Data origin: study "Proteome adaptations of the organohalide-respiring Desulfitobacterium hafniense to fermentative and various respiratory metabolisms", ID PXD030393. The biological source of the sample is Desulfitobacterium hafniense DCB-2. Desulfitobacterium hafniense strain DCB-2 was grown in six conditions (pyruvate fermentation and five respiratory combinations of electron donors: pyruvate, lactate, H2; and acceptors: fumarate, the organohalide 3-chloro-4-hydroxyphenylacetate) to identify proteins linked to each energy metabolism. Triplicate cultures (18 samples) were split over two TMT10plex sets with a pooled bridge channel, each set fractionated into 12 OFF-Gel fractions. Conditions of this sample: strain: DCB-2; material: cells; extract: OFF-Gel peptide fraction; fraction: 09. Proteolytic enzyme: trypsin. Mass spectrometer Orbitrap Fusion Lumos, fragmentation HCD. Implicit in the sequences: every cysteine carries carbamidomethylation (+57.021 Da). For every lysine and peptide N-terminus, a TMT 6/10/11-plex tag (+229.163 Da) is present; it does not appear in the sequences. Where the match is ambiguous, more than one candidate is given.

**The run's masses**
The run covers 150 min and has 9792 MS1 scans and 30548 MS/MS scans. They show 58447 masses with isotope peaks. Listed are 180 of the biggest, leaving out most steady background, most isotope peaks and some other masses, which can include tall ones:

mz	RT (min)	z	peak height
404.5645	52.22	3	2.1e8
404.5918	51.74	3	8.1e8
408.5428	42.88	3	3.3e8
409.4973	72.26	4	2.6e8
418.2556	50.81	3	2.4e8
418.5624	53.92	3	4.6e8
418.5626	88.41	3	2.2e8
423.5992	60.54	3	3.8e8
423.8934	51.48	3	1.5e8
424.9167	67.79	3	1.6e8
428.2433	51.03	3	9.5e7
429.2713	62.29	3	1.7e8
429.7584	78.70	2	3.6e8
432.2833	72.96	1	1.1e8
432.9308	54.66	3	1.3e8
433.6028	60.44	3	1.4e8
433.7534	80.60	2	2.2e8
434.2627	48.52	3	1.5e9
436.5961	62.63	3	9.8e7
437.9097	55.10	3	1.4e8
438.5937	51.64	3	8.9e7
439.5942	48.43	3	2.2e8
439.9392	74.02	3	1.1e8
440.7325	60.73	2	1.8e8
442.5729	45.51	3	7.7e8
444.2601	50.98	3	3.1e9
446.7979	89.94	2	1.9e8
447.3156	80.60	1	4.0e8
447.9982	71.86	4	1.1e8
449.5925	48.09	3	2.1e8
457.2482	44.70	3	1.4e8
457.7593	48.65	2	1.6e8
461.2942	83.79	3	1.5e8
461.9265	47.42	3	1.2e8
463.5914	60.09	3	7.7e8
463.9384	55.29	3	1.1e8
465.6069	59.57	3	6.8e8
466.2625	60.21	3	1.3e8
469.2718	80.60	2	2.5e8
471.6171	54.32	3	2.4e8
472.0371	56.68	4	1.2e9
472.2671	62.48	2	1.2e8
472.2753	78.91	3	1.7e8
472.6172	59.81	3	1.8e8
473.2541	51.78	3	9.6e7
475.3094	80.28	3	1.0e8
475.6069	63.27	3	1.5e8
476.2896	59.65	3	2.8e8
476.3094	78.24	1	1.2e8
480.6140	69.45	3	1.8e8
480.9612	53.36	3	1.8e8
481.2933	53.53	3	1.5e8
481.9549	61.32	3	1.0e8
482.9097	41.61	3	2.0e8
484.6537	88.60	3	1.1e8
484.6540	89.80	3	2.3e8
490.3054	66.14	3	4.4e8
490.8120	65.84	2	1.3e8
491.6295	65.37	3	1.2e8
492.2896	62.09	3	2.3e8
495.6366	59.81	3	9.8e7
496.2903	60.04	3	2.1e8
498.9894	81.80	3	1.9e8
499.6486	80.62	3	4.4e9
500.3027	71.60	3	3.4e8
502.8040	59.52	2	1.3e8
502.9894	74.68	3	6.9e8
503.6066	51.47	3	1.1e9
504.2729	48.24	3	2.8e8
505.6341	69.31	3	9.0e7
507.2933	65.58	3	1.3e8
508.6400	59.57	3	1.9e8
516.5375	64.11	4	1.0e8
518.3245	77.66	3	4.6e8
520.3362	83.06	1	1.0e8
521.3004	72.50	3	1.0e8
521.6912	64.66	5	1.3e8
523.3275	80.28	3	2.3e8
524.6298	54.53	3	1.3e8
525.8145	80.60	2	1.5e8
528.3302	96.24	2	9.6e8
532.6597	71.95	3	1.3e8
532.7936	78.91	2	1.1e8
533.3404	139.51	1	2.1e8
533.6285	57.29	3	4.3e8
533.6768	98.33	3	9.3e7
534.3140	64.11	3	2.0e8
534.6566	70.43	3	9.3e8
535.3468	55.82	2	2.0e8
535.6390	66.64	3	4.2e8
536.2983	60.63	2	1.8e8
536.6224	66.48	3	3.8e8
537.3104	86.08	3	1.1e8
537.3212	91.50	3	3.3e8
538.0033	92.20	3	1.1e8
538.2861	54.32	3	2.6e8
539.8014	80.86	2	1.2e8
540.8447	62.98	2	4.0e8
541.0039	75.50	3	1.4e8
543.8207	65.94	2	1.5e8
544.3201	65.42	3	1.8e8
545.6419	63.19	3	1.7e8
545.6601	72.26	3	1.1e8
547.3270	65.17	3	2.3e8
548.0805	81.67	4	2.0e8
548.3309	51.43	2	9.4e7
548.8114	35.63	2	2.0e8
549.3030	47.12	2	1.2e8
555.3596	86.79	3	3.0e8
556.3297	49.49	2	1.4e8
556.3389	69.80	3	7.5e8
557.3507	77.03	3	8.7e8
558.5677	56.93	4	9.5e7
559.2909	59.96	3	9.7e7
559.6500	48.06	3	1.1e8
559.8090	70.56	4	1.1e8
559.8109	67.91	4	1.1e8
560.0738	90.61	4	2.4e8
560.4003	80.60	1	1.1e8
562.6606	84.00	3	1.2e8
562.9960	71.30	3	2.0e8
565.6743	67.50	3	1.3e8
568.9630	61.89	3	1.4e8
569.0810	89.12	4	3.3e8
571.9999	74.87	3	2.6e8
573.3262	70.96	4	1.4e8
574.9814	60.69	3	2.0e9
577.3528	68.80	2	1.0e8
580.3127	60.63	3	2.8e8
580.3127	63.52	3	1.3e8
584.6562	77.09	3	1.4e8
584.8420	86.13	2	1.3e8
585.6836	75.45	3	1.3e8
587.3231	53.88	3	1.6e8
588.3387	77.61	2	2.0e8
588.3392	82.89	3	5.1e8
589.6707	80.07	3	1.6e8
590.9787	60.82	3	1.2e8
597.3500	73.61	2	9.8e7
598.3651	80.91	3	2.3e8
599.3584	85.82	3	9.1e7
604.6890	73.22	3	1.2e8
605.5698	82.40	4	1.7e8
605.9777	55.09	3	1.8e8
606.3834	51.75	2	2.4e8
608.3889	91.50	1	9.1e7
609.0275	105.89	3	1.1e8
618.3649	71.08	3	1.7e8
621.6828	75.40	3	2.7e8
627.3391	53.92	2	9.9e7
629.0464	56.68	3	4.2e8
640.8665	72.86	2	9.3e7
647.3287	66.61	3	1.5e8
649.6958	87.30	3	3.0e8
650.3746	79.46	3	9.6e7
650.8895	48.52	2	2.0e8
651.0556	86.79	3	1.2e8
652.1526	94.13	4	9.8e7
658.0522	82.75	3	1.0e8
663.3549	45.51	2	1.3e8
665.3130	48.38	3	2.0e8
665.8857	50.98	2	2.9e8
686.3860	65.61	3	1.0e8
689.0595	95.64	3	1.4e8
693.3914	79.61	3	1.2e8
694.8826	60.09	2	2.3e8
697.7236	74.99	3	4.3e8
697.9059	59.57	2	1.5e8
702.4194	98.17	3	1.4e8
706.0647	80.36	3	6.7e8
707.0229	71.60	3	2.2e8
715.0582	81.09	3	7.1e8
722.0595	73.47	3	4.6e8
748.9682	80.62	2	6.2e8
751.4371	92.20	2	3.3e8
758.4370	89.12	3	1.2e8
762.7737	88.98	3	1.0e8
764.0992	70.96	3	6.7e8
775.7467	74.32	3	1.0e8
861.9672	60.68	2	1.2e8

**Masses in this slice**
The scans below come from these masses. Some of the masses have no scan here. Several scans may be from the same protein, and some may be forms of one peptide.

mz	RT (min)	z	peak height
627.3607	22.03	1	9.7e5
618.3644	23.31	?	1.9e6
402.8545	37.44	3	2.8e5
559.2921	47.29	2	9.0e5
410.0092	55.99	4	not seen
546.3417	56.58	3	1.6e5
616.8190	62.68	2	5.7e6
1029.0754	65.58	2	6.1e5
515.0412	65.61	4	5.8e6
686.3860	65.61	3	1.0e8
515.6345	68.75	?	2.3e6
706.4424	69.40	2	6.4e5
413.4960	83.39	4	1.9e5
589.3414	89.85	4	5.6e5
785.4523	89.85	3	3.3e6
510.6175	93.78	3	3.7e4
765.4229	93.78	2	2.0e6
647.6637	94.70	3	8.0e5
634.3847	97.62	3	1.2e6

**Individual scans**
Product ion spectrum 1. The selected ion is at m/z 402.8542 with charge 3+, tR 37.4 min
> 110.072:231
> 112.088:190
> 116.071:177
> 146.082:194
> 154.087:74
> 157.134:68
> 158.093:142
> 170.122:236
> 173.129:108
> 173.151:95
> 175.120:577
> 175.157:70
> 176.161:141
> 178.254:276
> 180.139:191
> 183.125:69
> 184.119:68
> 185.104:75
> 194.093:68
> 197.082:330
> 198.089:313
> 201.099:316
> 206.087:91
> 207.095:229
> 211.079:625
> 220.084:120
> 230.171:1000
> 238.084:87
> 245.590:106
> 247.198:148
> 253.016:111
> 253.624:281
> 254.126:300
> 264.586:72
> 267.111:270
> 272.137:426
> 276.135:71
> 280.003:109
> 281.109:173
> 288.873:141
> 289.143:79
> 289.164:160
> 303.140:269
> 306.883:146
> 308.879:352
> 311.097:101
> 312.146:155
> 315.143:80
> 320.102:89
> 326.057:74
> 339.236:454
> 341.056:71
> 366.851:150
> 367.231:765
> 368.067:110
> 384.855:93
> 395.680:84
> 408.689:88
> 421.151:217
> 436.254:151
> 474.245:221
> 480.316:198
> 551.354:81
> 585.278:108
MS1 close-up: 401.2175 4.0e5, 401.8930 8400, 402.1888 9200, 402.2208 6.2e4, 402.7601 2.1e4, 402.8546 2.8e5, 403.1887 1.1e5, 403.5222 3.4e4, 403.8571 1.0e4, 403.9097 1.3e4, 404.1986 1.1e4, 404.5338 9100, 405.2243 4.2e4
Peak labels: none made
Peptide matches: no peptide assigned

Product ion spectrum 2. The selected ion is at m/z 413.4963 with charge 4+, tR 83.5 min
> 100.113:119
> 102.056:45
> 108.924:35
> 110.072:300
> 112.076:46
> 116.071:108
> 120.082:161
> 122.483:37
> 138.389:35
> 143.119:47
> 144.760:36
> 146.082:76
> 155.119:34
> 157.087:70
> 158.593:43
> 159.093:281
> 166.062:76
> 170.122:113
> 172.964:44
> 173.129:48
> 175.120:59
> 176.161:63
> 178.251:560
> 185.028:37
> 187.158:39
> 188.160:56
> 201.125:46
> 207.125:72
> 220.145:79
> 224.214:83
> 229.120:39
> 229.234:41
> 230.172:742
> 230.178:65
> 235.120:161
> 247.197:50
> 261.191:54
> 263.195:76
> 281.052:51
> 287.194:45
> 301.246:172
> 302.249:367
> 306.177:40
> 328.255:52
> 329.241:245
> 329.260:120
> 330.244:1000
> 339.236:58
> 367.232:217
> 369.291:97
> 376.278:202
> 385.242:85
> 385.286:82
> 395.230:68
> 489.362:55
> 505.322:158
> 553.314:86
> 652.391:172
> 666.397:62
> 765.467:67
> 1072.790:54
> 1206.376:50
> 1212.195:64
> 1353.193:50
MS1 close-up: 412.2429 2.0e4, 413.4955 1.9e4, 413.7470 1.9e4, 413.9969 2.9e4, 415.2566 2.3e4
Peak labels: 376.278 -> y1; 505.322 -> y2; 652.391 -> y3; 395.230 -> y4 2+; 367.232 -> b1; 553.314 -> b2; 666.397 -> b3; 765.467 -> b4; 339.236 -> a1; 102.056 -> E immonium; 110.072 -> H immonium; 120.082 -> F immonium; 159.093 -> W immonium; 230.172 -> whole tag
Peptide matches:
- HWLVPHFEK | confident
Source protein: Spermatogenesis-associated protein 20-like TRX domain-containing protein (Dhaf_3335, B8G2K3)

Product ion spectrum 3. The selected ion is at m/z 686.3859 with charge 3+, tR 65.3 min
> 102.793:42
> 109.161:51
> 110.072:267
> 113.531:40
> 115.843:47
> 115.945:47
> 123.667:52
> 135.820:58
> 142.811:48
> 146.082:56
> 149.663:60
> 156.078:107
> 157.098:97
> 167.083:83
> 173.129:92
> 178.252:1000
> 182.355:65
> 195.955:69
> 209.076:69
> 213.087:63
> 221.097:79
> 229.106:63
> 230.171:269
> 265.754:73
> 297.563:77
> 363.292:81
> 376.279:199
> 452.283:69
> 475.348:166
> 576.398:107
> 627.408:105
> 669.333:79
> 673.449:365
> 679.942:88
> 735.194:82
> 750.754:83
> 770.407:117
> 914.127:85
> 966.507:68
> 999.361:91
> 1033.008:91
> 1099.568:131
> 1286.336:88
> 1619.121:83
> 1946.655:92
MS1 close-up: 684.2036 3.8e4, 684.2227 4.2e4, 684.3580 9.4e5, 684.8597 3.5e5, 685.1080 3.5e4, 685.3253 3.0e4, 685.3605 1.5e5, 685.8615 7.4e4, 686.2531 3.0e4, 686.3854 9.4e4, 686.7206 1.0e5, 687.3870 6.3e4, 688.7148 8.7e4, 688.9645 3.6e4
Peak labels: 376.279 -> y1; 475.348 -> y2; 576.398 -> y3; 673.449 -> y4; 770.407 -> b6; 1099.568 -> b9; 110.072 -> H immonium; 230.171 -> whole tag
Peptide matches:
- HGATSSLTDPSTPTVK | fairly confident
Source protein: FAD-dependent protein C-terminal domain-containing protein (Dhaf_1155, B8G0Z9)

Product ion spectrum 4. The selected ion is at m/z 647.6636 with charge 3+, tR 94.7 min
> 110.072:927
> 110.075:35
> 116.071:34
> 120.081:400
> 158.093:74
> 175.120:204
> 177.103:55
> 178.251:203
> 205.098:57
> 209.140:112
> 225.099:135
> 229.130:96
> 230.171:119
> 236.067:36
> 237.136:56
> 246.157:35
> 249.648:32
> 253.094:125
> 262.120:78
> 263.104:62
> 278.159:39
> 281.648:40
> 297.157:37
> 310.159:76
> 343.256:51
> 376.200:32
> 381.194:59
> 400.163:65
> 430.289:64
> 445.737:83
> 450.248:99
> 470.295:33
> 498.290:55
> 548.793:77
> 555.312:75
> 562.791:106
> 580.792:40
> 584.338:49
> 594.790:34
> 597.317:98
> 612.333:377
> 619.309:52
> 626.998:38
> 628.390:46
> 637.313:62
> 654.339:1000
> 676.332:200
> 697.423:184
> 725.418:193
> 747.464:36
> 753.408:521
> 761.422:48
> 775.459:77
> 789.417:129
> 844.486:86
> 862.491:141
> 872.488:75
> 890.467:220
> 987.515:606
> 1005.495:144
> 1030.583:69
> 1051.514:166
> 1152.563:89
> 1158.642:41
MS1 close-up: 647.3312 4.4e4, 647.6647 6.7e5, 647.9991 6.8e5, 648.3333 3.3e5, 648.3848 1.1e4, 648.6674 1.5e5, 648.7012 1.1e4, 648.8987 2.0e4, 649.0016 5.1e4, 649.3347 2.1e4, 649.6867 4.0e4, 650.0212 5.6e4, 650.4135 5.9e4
Peak labels: 175.120 -> y1; 246.157 -> y2; 450.248 -> y4; 597.317 -> y5; 654.339 -> y6; 753.408 -> y7; 890.467 -> y8; 445.737 -> y8 2+; 1005.495 -> y9; 1152.563 -> y10; 619.309 -> b4; 676.332 -> b5; 789.417 -> b6; 1051.514 -> b8; 594.790 -> b9 2+; 158.093 -> y1-NH3; 229.130 -> y2-NH3; 376.200 -> y3-NH3; 637.313 -> y6-NH3; 498.290 -> b3-CH4SO; 555.312 -> b4-CH4SO; 612.333 -> b5-CH4SO; 725.418 -> b6-CH4SO; 872.488 -> b7-CH4SO; 987.515 -> b8-CH4SO; 761.422 -> a6; 177.103 -> int. GF-CO; 205.098 -> int. GF; 209.140 -> int. HV-CO; 225.099 -> int. DH-CO; 237.136 -> int. HV; 253.094 -> int. DH; 262.120 -> int. GFG; 263.104 -> int. FD; 400.163 -> int. FDH; 110.072 -> H immonium; 120.081 -> F immonium; 230.171 -> whole tag
Peptide matches:
- M(+15.99)GQGGIFDHVGFGFAR | confident
Source protein: Spermatogenesis-associated protein 20-like TRX domain-containing protein (Dhaf_3335, B8G2K3)

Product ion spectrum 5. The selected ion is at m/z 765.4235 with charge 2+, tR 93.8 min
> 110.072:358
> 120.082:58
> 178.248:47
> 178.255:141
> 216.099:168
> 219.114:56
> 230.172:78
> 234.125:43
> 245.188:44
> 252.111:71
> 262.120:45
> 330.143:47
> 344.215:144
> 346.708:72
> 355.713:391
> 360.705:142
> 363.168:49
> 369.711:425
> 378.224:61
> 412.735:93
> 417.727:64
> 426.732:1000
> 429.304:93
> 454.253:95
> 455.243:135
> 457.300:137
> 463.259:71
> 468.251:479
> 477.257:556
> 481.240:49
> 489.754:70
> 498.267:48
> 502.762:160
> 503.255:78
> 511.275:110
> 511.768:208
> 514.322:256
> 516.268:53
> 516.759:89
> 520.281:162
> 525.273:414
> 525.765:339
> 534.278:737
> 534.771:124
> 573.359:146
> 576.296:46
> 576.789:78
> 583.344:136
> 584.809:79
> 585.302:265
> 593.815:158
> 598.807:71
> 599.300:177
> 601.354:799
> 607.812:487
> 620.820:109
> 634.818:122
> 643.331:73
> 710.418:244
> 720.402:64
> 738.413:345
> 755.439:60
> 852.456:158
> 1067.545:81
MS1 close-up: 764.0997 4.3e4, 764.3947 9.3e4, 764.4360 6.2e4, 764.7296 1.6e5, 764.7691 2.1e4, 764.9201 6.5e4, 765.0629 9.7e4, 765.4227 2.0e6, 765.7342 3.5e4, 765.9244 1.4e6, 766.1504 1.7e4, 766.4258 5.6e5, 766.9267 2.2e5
Peak labels: 245.188 -> y2; 593.815 -> y11 2+; 344.215 -> b1; 457.300 -> b2; 514.322 -> b3; 601.354 -> b4; 738.413 -> b5; 852.456 -> b6; 426.732 -> b6 2+; 477.257 -> b7 2+; 1067.545 -> b8; 534.278 -> b8 2+; 607.812 -> b9 2+; 643.331 -> b10 2+; 584.809 -> y11-H2O 2+; 585.302 -> y11-NH3 2+; 583.344 -> b4-H2O; 720.402 -> b5-H2O; 417.727 -> b6-H2O 2+; 468.251 -> b7-H2O 2+; 525.273 -> b8-H2O 2+; 525.765 -> b8-NH3 2+; 598.807 -> b9-H2O 2+; 599.300 -> b9-NH3 2+; 634.818 -> b10-NH3 2+; 429.304 -> a2; 573.359 -> a4; 710.418 -> a5; 216.099 -> int. NT; 219.114 -> int. FA; 234.125 -> int. NF-CO; 252.111 -> int. HN; 262.120 -> int. NF; 330.143 -> int. NTN; 363.168 -> int. TNF; 110.072 -> H immonium; 120.082 -> F immonium; 230.172 -> whole tag
Peptide matches:
- NLGSHNTNFALL | confident
Source protein: FAD-dependent protein C-terminal domain-containing protein (Dhaf_1155, B8G0Z9)

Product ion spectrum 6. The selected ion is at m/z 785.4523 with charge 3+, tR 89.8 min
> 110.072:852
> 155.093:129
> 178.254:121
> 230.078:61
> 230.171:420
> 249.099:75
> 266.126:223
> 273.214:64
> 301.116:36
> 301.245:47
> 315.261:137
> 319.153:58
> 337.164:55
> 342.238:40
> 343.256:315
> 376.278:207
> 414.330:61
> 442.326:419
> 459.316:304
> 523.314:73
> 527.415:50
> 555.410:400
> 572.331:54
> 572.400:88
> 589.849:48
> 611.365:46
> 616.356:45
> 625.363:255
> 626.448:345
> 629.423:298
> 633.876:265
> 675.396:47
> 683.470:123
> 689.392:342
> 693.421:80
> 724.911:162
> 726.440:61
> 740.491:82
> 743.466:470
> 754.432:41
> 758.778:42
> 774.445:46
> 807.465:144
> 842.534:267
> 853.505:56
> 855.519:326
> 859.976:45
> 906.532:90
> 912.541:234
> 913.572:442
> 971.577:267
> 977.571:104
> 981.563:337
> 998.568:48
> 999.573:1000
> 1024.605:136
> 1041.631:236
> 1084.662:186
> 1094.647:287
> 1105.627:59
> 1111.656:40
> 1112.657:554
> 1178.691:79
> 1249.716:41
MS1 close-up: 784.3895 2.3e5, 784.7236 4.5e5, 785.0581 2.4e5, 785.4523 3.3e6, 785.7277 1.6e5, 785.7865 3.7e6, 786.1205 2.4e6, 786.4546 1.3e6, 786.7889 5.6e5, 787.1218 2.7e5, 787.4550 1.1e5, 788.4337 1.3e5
Peak labels: 376.278 -> y1; 523.314 -> y2; 693.421 -> y4; 807.465 -> y5; 906.532 -> y6; 977.571 -> y7; 1105.627 -> y8; 343.256 -> b1; 442.326 -> b2; 555.410 -> b3; 626.448 -> b4; 683.470 -> b5; 740.491 -> b6; 855.519 -> b7; 912.541 -> b8; 999.573 -> b9; 1112.657 -> b10; 1249.716 -> b11; 625.363 -> b11 2+; 689.392 -> b12 2+; 724.911 -> b13 2+; 774.445 -> b14 2+; 859.976 -> b16 2+; 459.316 -> y2-CH4SO; 572.400 -> y3-CH4SO; 629.423 -> y4-CH4SO; 743.466 -> y5-CH4SO; 842.534 -> y6-CH4SO; 913.572 -> y7-CH4SO; 1041.631 -> y8-CH4SO; 1178.691 -> y9-CH4SO; 981.563 -> b9-H2O; 1094.647 -> b10-H2O; 616.356 -> b11-H2O 2+; 315.261 -> a1; 414.330 -> a2; 527.415 -> a3; 971.577 -> a9; 1084.662 -> a10; 230.078 -> int. GGD; 266.126 -> int. HQ; 301.116 -> int. AGGD; 337.164 -> int. HQA; 110.072 -> H immonium; 230.171 -> whole tag
Peptide matches:
- LVIAGGDGSIHQAVNGLM(+15.99)K | confident
Source protein: Diacylglycerol kinase catalytic region (Dhaf_2392, B8FTI7)

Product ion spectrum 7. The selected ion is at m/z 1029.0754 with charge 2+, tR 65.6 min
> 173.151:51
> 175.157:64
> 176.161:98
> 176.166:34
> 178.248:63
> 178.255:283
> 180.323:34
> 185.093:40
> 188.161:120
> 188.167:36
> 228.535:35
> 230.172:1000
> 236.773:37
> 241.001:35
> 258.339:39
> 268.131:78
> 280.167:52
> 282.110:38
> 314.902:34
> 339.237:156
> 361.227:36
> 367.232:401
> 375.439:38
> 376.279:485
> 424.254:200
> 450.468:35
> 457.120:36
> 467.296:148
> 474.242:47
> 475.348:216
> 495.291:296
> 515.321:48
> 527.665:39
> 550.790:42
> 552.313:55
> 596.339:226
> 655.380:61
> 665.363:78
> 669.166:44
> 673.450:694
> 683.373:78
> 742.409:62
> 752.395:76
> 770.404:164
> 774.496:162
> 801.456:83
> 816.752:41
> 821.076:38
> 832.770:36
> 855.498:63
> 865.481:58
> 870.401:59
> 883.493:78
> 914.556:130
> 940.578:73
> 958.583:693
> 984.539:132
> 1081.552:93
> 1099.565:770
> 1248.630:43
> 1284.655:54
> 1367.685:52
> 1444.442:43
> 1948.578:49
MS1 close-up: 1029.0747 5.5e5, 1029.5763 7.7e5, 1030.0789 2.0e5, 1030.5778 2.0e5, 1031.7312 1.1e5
The same neutral mass as scan 3, in a different charge state and at about the same time. Recurring here: that scan's b6, b9, y1, y2 and y4.
Peak labels: 376.279 -> y1; 475.348 -> y2; 673.450 -> y4; 774.496 -> y5; 958.583 -> y7; 367.232 -> b1; 424.254 -> b2; 495.291 -> b3; 596.339 -> b4; 683.373 -> b5; 770.404 -> b6; 883.493 -> b7; 984.539 -> b8; 1099.565 -> b9; 940.578 -> y7-H2O; 665.363 -> b5-H2O; 752.395 -> b6-H2O; 865.481 -> b7-H2O; 1081.552 -> b9-H2O; 339.237 -> a1; 467.296 -> a3; 655.380 -> a5; 742.409 -> a6; 855.498 -> a7; 185.093 -> int. PS; 230.172 -> whole tag
Peptide matches:
- HGATSSLTDPSTPTVK | confident
Source protein: FAD-dependent protein C-terminal domain-containing protein (Dhaf_1155, B8G0Z9)

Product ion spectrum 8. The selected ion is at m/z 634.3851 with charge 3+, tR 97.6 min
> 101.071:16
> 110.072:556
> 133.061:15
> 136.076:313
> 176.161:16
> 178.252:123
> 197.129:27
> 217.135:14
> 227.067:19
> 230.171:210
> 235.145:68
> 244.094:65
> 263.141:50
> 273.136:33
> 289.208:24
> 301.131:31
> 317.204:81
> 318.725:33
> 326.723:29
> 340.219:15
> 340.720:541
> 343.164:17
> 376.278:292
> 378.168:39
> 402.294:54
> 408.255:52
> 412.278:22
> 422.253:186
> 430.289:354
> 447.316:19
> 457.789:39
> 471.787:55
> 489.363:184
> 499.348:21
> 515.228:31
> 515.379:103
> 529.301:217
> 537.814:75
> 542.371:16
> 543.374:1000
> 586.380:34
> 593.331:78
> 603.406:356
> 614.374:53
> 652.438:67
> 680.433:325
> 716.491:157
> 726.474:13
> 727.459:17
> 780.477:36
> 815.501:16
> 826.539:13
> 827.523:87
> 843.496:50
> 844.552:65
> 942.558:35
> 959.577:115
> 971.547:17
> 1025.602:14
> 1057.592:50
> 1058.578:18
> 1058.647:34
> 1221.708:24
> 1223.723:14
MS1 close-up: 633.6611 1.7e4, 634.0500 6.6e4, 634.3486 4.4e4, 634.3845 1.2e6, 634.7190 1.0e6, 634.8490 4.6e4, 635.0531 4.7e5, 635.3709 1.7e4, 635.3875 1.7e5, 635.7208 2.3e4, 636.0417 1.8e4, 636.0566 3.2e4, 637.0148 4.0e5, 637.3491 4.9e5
Peak labels: 376.278 -> y1; 489.363 -> y2; 603.406 -> y3; 716.491 -> y4; 844.552 -> y5; 959.577 -> y6; 1058.647 -> y7; 1221.708 -> y8; 317.204 -> b1; 430.289 -> b2; 543.374 -> b3; 680.433 -> b4; 340.720 -> b4 2+; 843.496 -> b5; 422.253 -> b5 2+; 942.558 -> b6; 471.787 -> b6 2+; 1057.592 -> b7; 529.301 -> b7 2+; 593.331 -> b8 2+; 586.380 -> y3-NH3; 827.523 -> y5-NH3; 412.278 -> b2-H2O; 289.208 -> a1; 402.294 -> a2; 515.379 -> a3; 652.438 -> a4; 815.501 -> a5; 235.145 -> int. YV-CO; 244.094 -> int. DQ; 263.141 -> int. YV; 273.136 -> int. HY-CO; 301.131 -> int. HY; 343.164 -> int. VDQ; 378.168 -> int. YVD; 515.228 -> int. HYVD; 101.071 -> Q immonium; 110.072 -> H immonium; 136.076 -> Y immonium; 230.171 -> whole tag
Peptide matches:
- SLIHYVDQINLK | confident
Source protein: FAD-dependent protein C-terminal domain-containing protein (Dhaf_1155, B8G0Z9)

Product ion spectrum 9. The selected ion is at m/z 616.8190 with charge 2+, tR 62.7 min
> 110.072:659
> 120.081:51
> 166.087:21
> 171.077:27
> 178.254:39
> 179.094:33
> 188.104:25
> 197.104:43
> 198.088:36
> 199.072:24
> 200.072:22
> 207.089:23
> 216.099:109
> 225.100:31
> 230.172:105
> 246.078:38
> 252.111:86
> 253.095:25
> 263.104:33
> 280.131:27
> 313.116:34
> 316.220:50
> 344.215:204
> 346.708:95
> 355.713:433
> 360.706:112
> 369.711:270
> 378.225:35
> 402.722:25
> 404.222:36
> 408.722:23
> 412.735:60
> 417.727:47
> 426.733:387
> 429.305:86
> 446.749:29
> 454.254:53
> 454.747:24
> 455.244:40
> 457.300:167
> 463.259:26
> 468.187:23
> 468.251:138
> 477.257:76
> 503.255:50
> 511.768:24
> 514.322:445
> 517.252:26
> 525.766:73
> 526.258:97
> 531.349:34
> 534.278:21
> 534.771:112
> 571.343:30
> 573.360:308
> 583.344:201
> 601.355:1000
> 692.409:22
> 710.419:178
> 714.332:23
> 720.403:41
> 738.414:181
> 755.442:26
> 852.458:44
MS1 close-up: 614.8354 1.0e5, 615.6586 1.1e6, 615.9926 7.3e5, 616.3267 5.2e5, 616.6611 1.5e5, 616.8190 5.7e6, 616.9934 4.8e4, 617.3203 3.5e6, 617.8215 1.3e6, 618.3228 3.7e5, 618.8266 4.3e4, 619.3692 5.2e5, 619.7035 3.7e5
Against scan 5, the neutral mass is about 297.21 Da lighter. Shared peaks include scan 5's b2, b3, b4, b5, b6, b6 2+, b7 2+ and b8 2+.
Peak labels: 166.087 -> y1; 280.131 -> y2; 344.215 -> b1; 457.300 -> b2; 514.322 -> b3; 601.355 -> b4; 738.414 -> b5; 369.711 -> b5 2+; 852.458 -> b6; 426.733 -> b6 2+; 477.257 -> b7 2+; 534.278 -> b8 2+; 263.104 -> y2-NH3; 583.344 -> b4-H2O; 720.403 -> b5-H2O; 360.706 -> b5-H2O 2+; 417.727 -> b6-H2O 2+; 468.251 -> b7-H2O 2+; 525.766 -> b8-NH3 2+; 316.220 -> a1; 429.305 -> a2; 573.360 -> a4; 710.419 -> a5; 188.104 -> int. NT-CO; 197.104 -> int. SH-CO; 198.088 -> int. NT-H2O; 207.089 -> int. SH-H2O; 216.099 -> int. NT; 225.100 -> int. SH; 252.111 -> int. HN; 110.072 -> H immonium; 120.081 -> F immonium; 230.172 -> whole tag
Peptide matches:
- NLGSHNTNF | confident
Source protein: FAD-dependent protein C-terminal domain-containing protein (Dhaf_1155, B8G0Z9)

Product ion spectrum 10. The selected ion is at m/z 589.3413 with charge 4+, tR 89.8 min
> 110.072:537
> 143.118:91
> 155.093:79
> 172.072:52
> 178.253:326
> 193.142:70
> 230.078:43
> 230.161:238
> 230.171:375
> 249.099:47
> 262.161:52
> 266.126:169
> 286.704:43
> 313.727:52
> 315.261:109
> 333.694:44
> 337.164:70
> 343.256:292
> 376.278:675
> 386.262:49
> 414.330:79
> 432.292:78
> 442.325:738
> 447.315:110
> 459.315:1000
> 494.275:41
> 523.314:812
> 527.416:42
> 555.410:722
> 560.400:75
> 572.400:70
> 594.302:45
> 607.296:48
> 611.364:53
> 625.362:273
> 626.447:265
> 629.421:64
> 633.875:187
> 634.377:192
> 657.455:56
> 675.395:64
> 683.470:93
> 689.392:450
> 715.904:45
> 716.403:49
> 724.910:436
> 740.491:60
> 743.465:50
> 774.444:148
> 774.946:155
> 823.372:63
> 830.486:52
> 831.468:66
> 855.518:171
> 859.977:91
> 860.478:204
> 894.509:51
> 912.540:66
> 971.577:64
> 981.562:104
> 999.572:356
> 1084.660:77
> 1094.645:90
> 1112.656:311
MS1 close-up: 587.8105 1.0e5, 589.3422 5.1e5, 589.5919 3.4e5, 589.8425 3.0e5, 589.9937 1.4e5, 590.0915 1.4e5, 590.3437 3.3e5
The same neutral mass as scan 6, in a different charge state and at about the same time. The peaks in common include that scan's b10, b11 2+, b12 2+, b13 2+, b14 2+, b16 2+, y1 and y2.
Peak labels: 376.278 -> y1; 523.314 -> y2; 262.161 -> y2 2+; 343.256 -> b1; 442.325 -> b2; 555.410 -> b3; 626.447 -> b4; 683.470 -> b5; 740.491 -> b6; 855.518 -> b7; 912.540 -> b8; 999.572 -> b9; 1112.656 -> b10; 625.362 -> b11 2+; 689.392 -> b12 2+; 724.910 -> b13 2+; 774.444 -> b14 2+; 831.468 -> b15 2+; 859.977 -> b16 2+; 459.315 -> y2-CH4SO; 230.161 -> y2-CH4SO 2+; 572.400 -> y3-CH4SO; 629.421 -> y4-CH4SO; 743.465 -> y5-CH4SO; 981.562 -> b9-H2O; 1094.645 -> b10-H2O; 715.904 -> b13-H2O 2+; 716.403 -> b13-NH3 2+; 315.261 -> a1; 414.330 -> a2; 527.416 -> a3; 971.577 -> a9; 1084.660 -> a10; 172.072 -> int. NG; 230.078 -> int. GGD; 266.126 -> int. HQ; 337.164 -> int. HQA; 110.072 -> H immonium; 230.171 -> whole tag; 774.946 -> b14 2+ iso1
Peptide matches:
- LVIAGGDGSIHQAVNGLM(+15.99)K | confident
Source protein: Diacylglycerol kinase catalytic region (Dhaf_2392, B8FTI7)

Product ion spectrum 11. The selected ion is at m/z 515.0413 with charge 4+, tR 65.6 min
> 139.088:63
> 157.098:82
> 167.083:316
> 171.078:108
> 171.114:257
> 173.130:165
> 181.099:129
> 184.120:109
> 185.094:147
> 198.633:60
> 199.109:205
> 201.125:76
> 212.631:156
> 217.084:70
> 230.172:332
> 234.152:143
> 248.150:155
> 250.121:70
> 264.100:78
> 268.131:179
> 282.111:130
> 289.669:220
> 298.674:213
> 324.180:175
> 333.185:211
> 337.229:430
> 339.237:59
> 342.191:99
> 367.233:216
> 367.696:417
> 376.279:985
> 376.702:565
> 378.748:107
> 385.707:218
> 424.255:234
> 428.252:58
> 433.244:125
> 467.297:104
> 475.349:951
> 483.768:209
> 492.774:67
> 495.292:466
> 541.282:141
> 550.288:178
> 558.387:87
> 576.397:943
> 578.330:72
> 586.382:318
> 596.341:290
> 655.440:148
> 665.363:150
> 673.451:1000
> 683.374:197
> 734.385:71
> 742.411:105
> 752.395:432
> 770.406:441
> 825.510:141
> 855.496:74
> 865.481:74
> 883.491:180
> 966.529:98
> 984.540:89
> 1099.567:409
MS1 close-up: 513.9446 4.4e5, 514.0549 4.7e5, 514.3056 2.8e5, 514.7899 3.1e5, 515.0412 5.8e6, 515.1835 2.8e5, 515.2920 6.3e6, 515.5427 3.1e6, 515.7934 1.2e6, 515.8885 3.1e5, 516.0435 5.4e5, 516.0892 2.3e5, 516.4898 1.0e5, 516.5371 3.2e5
The same neutral mass as scan 7, at another charge and at about the same time. Recurring here: scan 7's b5, b6, b7, b8, b9, y1, y2 and y4.
Peak labels: 376.279 -> y1; 475.349 -> y2; 576.397 -> y3; 673.451 -> y4; 337.229 -> y4 2+; 367.233 -> b1; 184.120 -> b1 2+; 424.255 -> b2; 212.631 -> b2 2+; 495.292 -> b3; 248.150 -> b3 2+; 596.341 -> b4; 298.674 -> b4 2+; 683.374 -> b5; 342.191 -> b5 2+; 770.406 -> b6; 385.707 -> b6 2+; 883.491 -> b7; 984.540 -> b8; 492.774 -> b8 2+; 1099.567 -> b9; 550.288 -> b9 2+; 558.387 -> y3-H2O; 655.440 -> y4-H2O; 378.748 -> y5-H2O 2+; 578.330 -> b4-H2O; 289.669 -> b4-H2O 2+; 665.363 -> b5-H2O; 333.185 -> b5-H2O 2+; 752.395 -> b6-H2O; 376.702 -> b6-H2O 2+; 865.481 -> b7-H2O; 433.244 -> b7-H2O 2+; 966.529 -> b8-H2O; 483.768 -> b8-H2O 2+; 541.282 -> b9-H2O 2+; 339.237 -> a1; 467.297 -> a3; 742.411 -> a6; 855.496 -> a7; 157.098 -> int. PS-CO; 167.083 -> int. PS-H2O; 171.114 -> int. TP-CO; 173.130 -> int. SL-CO; 181.099 -> int. TP-H2O; 185.094 -> int. PS; 199.109 -> int. TP; 201.125 -> int. SL; 217.084 -> int. TD; 230.172 -> whole tag
Peptide matches:
- HGATSSLTDPSTPTVK | confident
Source protein: FAD-dependent protein C-terminal domain-containing protein (Dhaf_1155, B8G0Z9)

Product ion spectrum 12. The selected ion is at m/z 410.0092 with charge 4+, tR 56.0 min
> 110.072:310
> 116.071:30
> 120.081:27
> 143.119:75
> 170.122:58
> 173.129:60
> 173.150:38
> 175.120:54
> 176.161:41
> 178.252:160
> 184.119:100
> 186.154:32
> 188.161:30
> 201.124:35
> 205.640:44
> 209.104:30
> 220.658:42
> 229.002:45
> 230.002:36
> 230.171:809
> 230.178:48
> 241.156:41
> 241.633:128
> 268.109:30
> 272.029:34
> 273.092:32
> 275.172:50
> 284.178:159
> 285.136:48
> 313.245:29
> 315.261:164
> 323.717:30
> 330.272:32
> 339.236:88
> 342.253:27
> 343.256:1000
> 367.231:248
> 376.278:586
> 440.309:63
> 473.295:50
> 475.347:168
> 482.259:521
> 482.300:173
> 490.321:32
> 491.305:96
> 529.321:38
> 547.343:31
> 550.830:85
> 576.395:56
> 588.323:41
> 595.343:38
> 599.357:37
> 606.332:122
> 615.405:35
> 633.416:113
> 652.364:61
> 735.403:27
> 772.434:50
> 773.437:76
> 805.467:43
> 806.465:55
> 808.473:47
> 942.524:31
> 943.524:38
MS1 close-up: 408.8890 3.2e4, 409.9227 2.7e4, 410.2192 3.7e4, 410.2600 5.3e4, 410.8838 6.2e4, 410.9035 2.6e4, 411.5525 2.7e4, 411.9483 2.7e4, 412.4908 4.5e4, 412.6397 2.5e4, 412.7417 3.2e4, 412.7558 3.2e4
Peak labels: 376.278 -> y1; 491.305 -> y2; 606.332 -> y3; 482.300 -> y4 2+; 550.830 -> y5 2+; 599.357 -> y6 2+; 343.256 -> b1; 440.309 -> b2; 473.295 -> y2-H2O; 588.323 -> y3-H2O; 315.261 -> a1; 110.072 -> H immonium; 230.171 -> whole tag
Peptide matches:
- IPPHKDDK | confident
Source protein: Spermatogenesis-associated protein 20-like TRX domain-containing protein (Dhaf_3335, B8G2K3)

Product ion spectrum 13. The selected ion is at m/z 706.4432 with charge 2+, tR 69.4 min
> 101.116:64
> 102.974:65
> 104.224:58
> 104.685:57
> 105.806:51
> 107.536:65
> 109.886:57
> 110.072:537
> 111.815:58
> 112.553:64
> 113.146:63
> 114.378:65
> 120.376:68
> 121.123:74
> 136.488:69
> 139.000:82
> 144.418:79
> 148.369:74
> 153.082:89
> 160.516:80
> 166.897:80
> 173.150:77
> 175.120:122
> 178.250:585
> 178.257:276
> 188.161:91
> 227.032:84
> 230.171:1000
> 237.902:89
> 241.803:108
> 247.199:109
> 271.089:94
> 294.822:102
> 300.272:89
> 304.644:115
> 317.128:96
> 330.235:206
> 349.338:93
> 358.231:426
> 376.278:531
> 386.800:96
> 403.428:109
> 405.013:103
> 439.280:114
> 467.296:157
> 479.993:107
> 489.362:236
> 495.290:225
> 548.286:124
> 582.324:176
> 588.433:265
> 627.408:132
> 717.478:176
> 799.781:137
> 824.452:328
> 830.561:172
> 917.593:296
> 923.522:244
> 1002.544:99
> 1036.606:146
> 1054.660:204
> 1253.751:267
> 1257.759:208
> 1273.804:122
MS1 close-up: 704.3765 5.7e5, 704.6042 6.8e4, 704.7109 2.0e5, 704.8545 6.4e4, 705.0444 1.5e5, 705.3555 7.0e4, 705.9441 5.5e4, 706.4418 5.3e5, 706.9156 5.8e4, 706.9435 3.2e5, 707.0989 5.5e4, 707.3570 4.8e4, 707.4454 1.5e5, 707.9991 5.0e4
Peak labels: 376.278 -> y1; 489.362 -> y2; 588.433 -> y3; 717.478 -> y4; 830.561 -> y5; 917.593 -> y6; 1054.660 -> y7; 358.231 -> b1; 495.290 -> b2; 582.324 -> b3; 824.452 -> b5; 923.522 -> b6; 1036.606 -> b7; 330.235 -> a1; 467.296 -> a2; 110.072 -> H immonium; 230.171 -> whole tag
Peptide matches:
- QHSLEVLK | confident
Source protein: Spermatogenesis-associated protein 20-like TRX domain-containing protein (Dhaf_3335, B8G2K3)

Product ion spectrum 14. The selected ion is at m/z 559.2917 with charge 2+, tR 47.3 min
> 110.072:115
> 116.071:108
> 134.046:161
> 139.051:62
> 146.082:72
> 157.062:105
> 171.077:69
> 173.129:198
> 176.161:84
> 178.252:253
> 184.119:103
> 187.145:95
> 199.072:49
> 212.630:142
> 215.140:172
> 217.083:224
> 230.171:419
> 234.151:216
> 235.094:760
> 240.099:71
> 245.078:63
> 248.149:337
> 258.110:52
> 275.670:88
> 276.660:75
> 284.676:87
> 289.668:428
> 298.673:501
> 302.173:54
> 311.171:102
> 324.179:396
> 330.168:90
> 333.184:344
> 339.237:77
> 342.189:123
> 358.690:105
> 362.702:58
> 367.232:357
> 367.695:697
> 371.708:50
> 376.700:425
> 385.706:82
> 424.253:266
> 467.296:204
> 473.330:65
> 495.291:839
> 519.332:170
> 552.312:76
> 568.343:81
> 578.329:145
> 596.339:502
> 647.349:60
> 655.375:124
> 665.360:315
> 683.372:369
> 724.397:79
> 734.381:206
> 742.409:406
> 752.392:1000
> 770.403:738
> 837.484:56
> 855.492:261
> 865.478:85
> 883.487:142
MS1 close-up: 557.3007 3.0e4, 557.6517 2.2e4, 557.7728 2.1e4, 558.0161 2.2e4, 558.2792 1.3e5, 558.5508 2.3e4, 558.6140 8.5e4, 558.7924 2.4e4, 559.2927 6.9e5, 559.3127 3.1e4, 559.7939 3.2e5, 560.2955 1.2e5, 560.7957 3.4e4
Against scan 11, this peptide measures about 939.57 Da lighter. Shared peaks include scan 11's b3, b4, b4 2+, b5, b5 2+, b6, b6 2+ and b7.
Peak labels: 134.046 -> y1; 235.094 -> y2; 367.232 -> b1; 424.253 -> b2; 495.291 -> b3; 596.339 -> b4; 298.673 -> b4 2+; 683.372 -> b5; 342.189 -> b5 2+; 770.403 -> b6; 385.706 -> b6 2+; 883.487 -> b7; 217.083 -> y2-H2O; 330.168 -> y3-H2O; 578.329 -> b4-H2O; 289.668 -> b4-H2O 2+; 665.360 -> b5-H2O; 333.184 -> b5-H2O 2+; 752.392 -> b6-H2O; 376.700 -> b6-H2O 2+; 865.478 -> b7-H2O; 339.237 -> a1; 467.296 -> a3; 568.343 -> a4; 655.375 -> a5; 742.409 -> a6; 855.492 -> a7; 187.145 -> int. LT-CO; 215.140 -> int. LT; 302.173 -> int. SLT; 110.072 -> H immonium; 230.171 -> whole tag
Peptide matches:
- HGATSSLTD | confident
Source protein: FAD-dependent protein C-terminal domain-containing protein (Dhaf_1155, B8G0Z9)

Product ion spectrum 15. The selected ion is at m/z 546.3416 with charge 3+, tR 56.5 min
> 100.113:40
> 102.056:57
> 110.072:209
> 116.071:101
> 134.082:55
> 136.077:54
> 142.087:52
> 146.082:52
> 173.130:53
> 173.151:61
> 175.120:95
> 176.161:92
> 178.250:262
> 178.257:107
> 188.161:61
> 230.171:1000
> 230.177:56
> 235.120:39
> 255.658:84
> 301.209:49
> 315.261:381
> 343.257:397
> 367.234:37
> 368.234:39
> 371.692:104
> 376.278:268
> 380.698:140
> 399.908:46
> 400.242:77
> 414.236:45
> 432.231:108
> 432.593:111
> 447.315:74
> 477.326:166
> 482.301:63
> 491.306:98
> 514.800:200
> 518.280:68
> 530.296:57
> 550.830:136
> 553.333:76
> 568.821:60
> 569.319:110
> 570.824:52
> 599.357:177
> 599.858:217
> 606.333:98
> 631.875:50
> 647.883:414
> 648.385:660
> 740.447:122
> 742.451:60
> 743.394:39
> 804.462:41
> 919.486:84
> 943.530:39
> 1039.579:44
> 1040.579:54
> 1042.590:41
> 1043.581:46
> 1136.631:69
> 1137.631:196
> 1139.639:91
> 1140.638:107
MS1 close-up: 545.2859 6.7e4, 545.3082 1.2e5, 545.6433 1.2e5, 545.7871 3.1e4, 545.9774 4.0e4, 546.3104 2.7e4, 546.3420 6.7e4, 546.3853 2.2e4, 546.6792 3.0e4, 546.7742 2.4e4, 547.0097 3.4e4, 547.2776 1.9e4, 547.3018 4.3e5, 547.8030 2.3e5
The same neutral mass as scan 12, in a different charge state and at about the same time. Recurring here: scan 12's b1, y1, y2, y3, y4 2+, y5 2+ and y6 2+.
Peak labels: 376.278 -> y1; 491.306 -> y2; 606.333 -> y3; 482.301 -> y4 2+; 550.830 -> y5 2+; 599.357 -> y6 2+; 399.908 -> y6 3+; 647.883 -> y7 2+; 343.257 -> b1; 315.261 -> a1; 804.462 -> int. PPHKD; 919.486 -> int. PPHKDD; 110.072 -> H immonium; 230.171 -> whole tag; 599.858 -> y6 2+ iso1
Peptide matches:
- IPPHKDDK | confident
Source protein: Spermatogenesis-associated protein 20-like TRX domain-containing protein (Dhaf_3335, B8G2K3)

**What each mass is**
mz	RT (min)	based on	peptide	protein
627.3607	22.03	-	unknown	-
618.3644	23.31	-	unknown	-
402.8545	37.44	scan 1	unknown	-
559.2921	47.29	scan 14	HGATSSLTD	FAD-dependent protein C-terminal domain-containing protein (B8G0Z9)
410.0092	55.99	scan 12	IPPHKDDK	Spermatogenesis-associated protein 20-like TRX domain-containing protein (B8G2K3)
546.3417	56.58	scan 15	IPPHKDDK	Spermatogenesis-associated protein 20-like TRX domain-containing protein (B8G2K3)
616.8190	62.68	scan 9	NLGSHNTNF	FAD-dependent protein C-terminal domain-containing protein (B8G0Z9)
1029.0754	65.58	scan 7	HGATSSLTDPSTPTVK	FAD-dependent protein C-terminal domain-containing protein (B8G0Z9)
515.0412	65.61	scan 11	HGATSSLTDPSTPTVK	FAD-dependent protein C-terminal domain-containing protein (B8G0Z9)
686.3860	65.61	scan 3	HGATSSLTDPSTPTVK	FAD-dependent protein C-terminal domain-containing protein (B8G0Z9)
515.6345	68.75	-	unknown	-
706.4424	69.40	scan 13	QHSLEVLK	Spermatogenesis-associated protein 20-like TRX domain-containing protein (B8G2K3)
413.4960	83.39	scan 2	HWLVPHFEK	Spermatogenesis-associated protein 20-like TRX domain-containing protein (B8G2K3)
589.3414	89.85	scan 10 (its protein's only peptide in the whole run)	LVIAGGDGSIHQAVNGLM(+15.99)K	Diacylglycerol kinase catalytic region (B8FTI7) (rests on one peptide)
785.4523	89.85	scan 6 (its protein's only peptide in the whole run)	LVIAGGDGSIHQAVNGLM(+15.99)K	Diacylglycerol kinase catalytic region (B8FTI7) (rests on one peptide)
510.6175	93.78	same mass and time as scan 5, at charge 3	NLGSHNTNFALL	FAD-dependent protein C-terminal domain-containing protein (B8G0Z9)
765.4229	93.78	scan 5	NLGSHNTNFALL	FAD-dependent protein C-terminal domain-containing protein (B8G0Z9)
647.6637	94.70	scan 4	M(+15.99)GQGGIFDHVGFGFAR	Spermatogenesis-associated protein 20-like TRX domain-containing protein (B8G2K3)
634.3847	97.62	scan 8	SLIHYVDQINLK	FAD-dependent protein C-terminal domain-containing protein (B8G0Z9)

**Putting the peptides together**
- Scans 2, 4, 12, 13 and 15: 4 peptides of Spermatogenesis-associated protein 20-like TRX domain-containing protein (Dhaf_3335, B8G2K3). These scans cover residues 257-272, 278-286, 400-407 and 425-432 of its 699 residues.
- Scans 3, 5, 7, 8, 9, 11 and 14: 5 peptides of FAD-dependent protein C-terminal domain-containing protein (Dhaf_1155, B8G0Z9). These scans cover residues 109-136 and 309-320 of its 477 residues.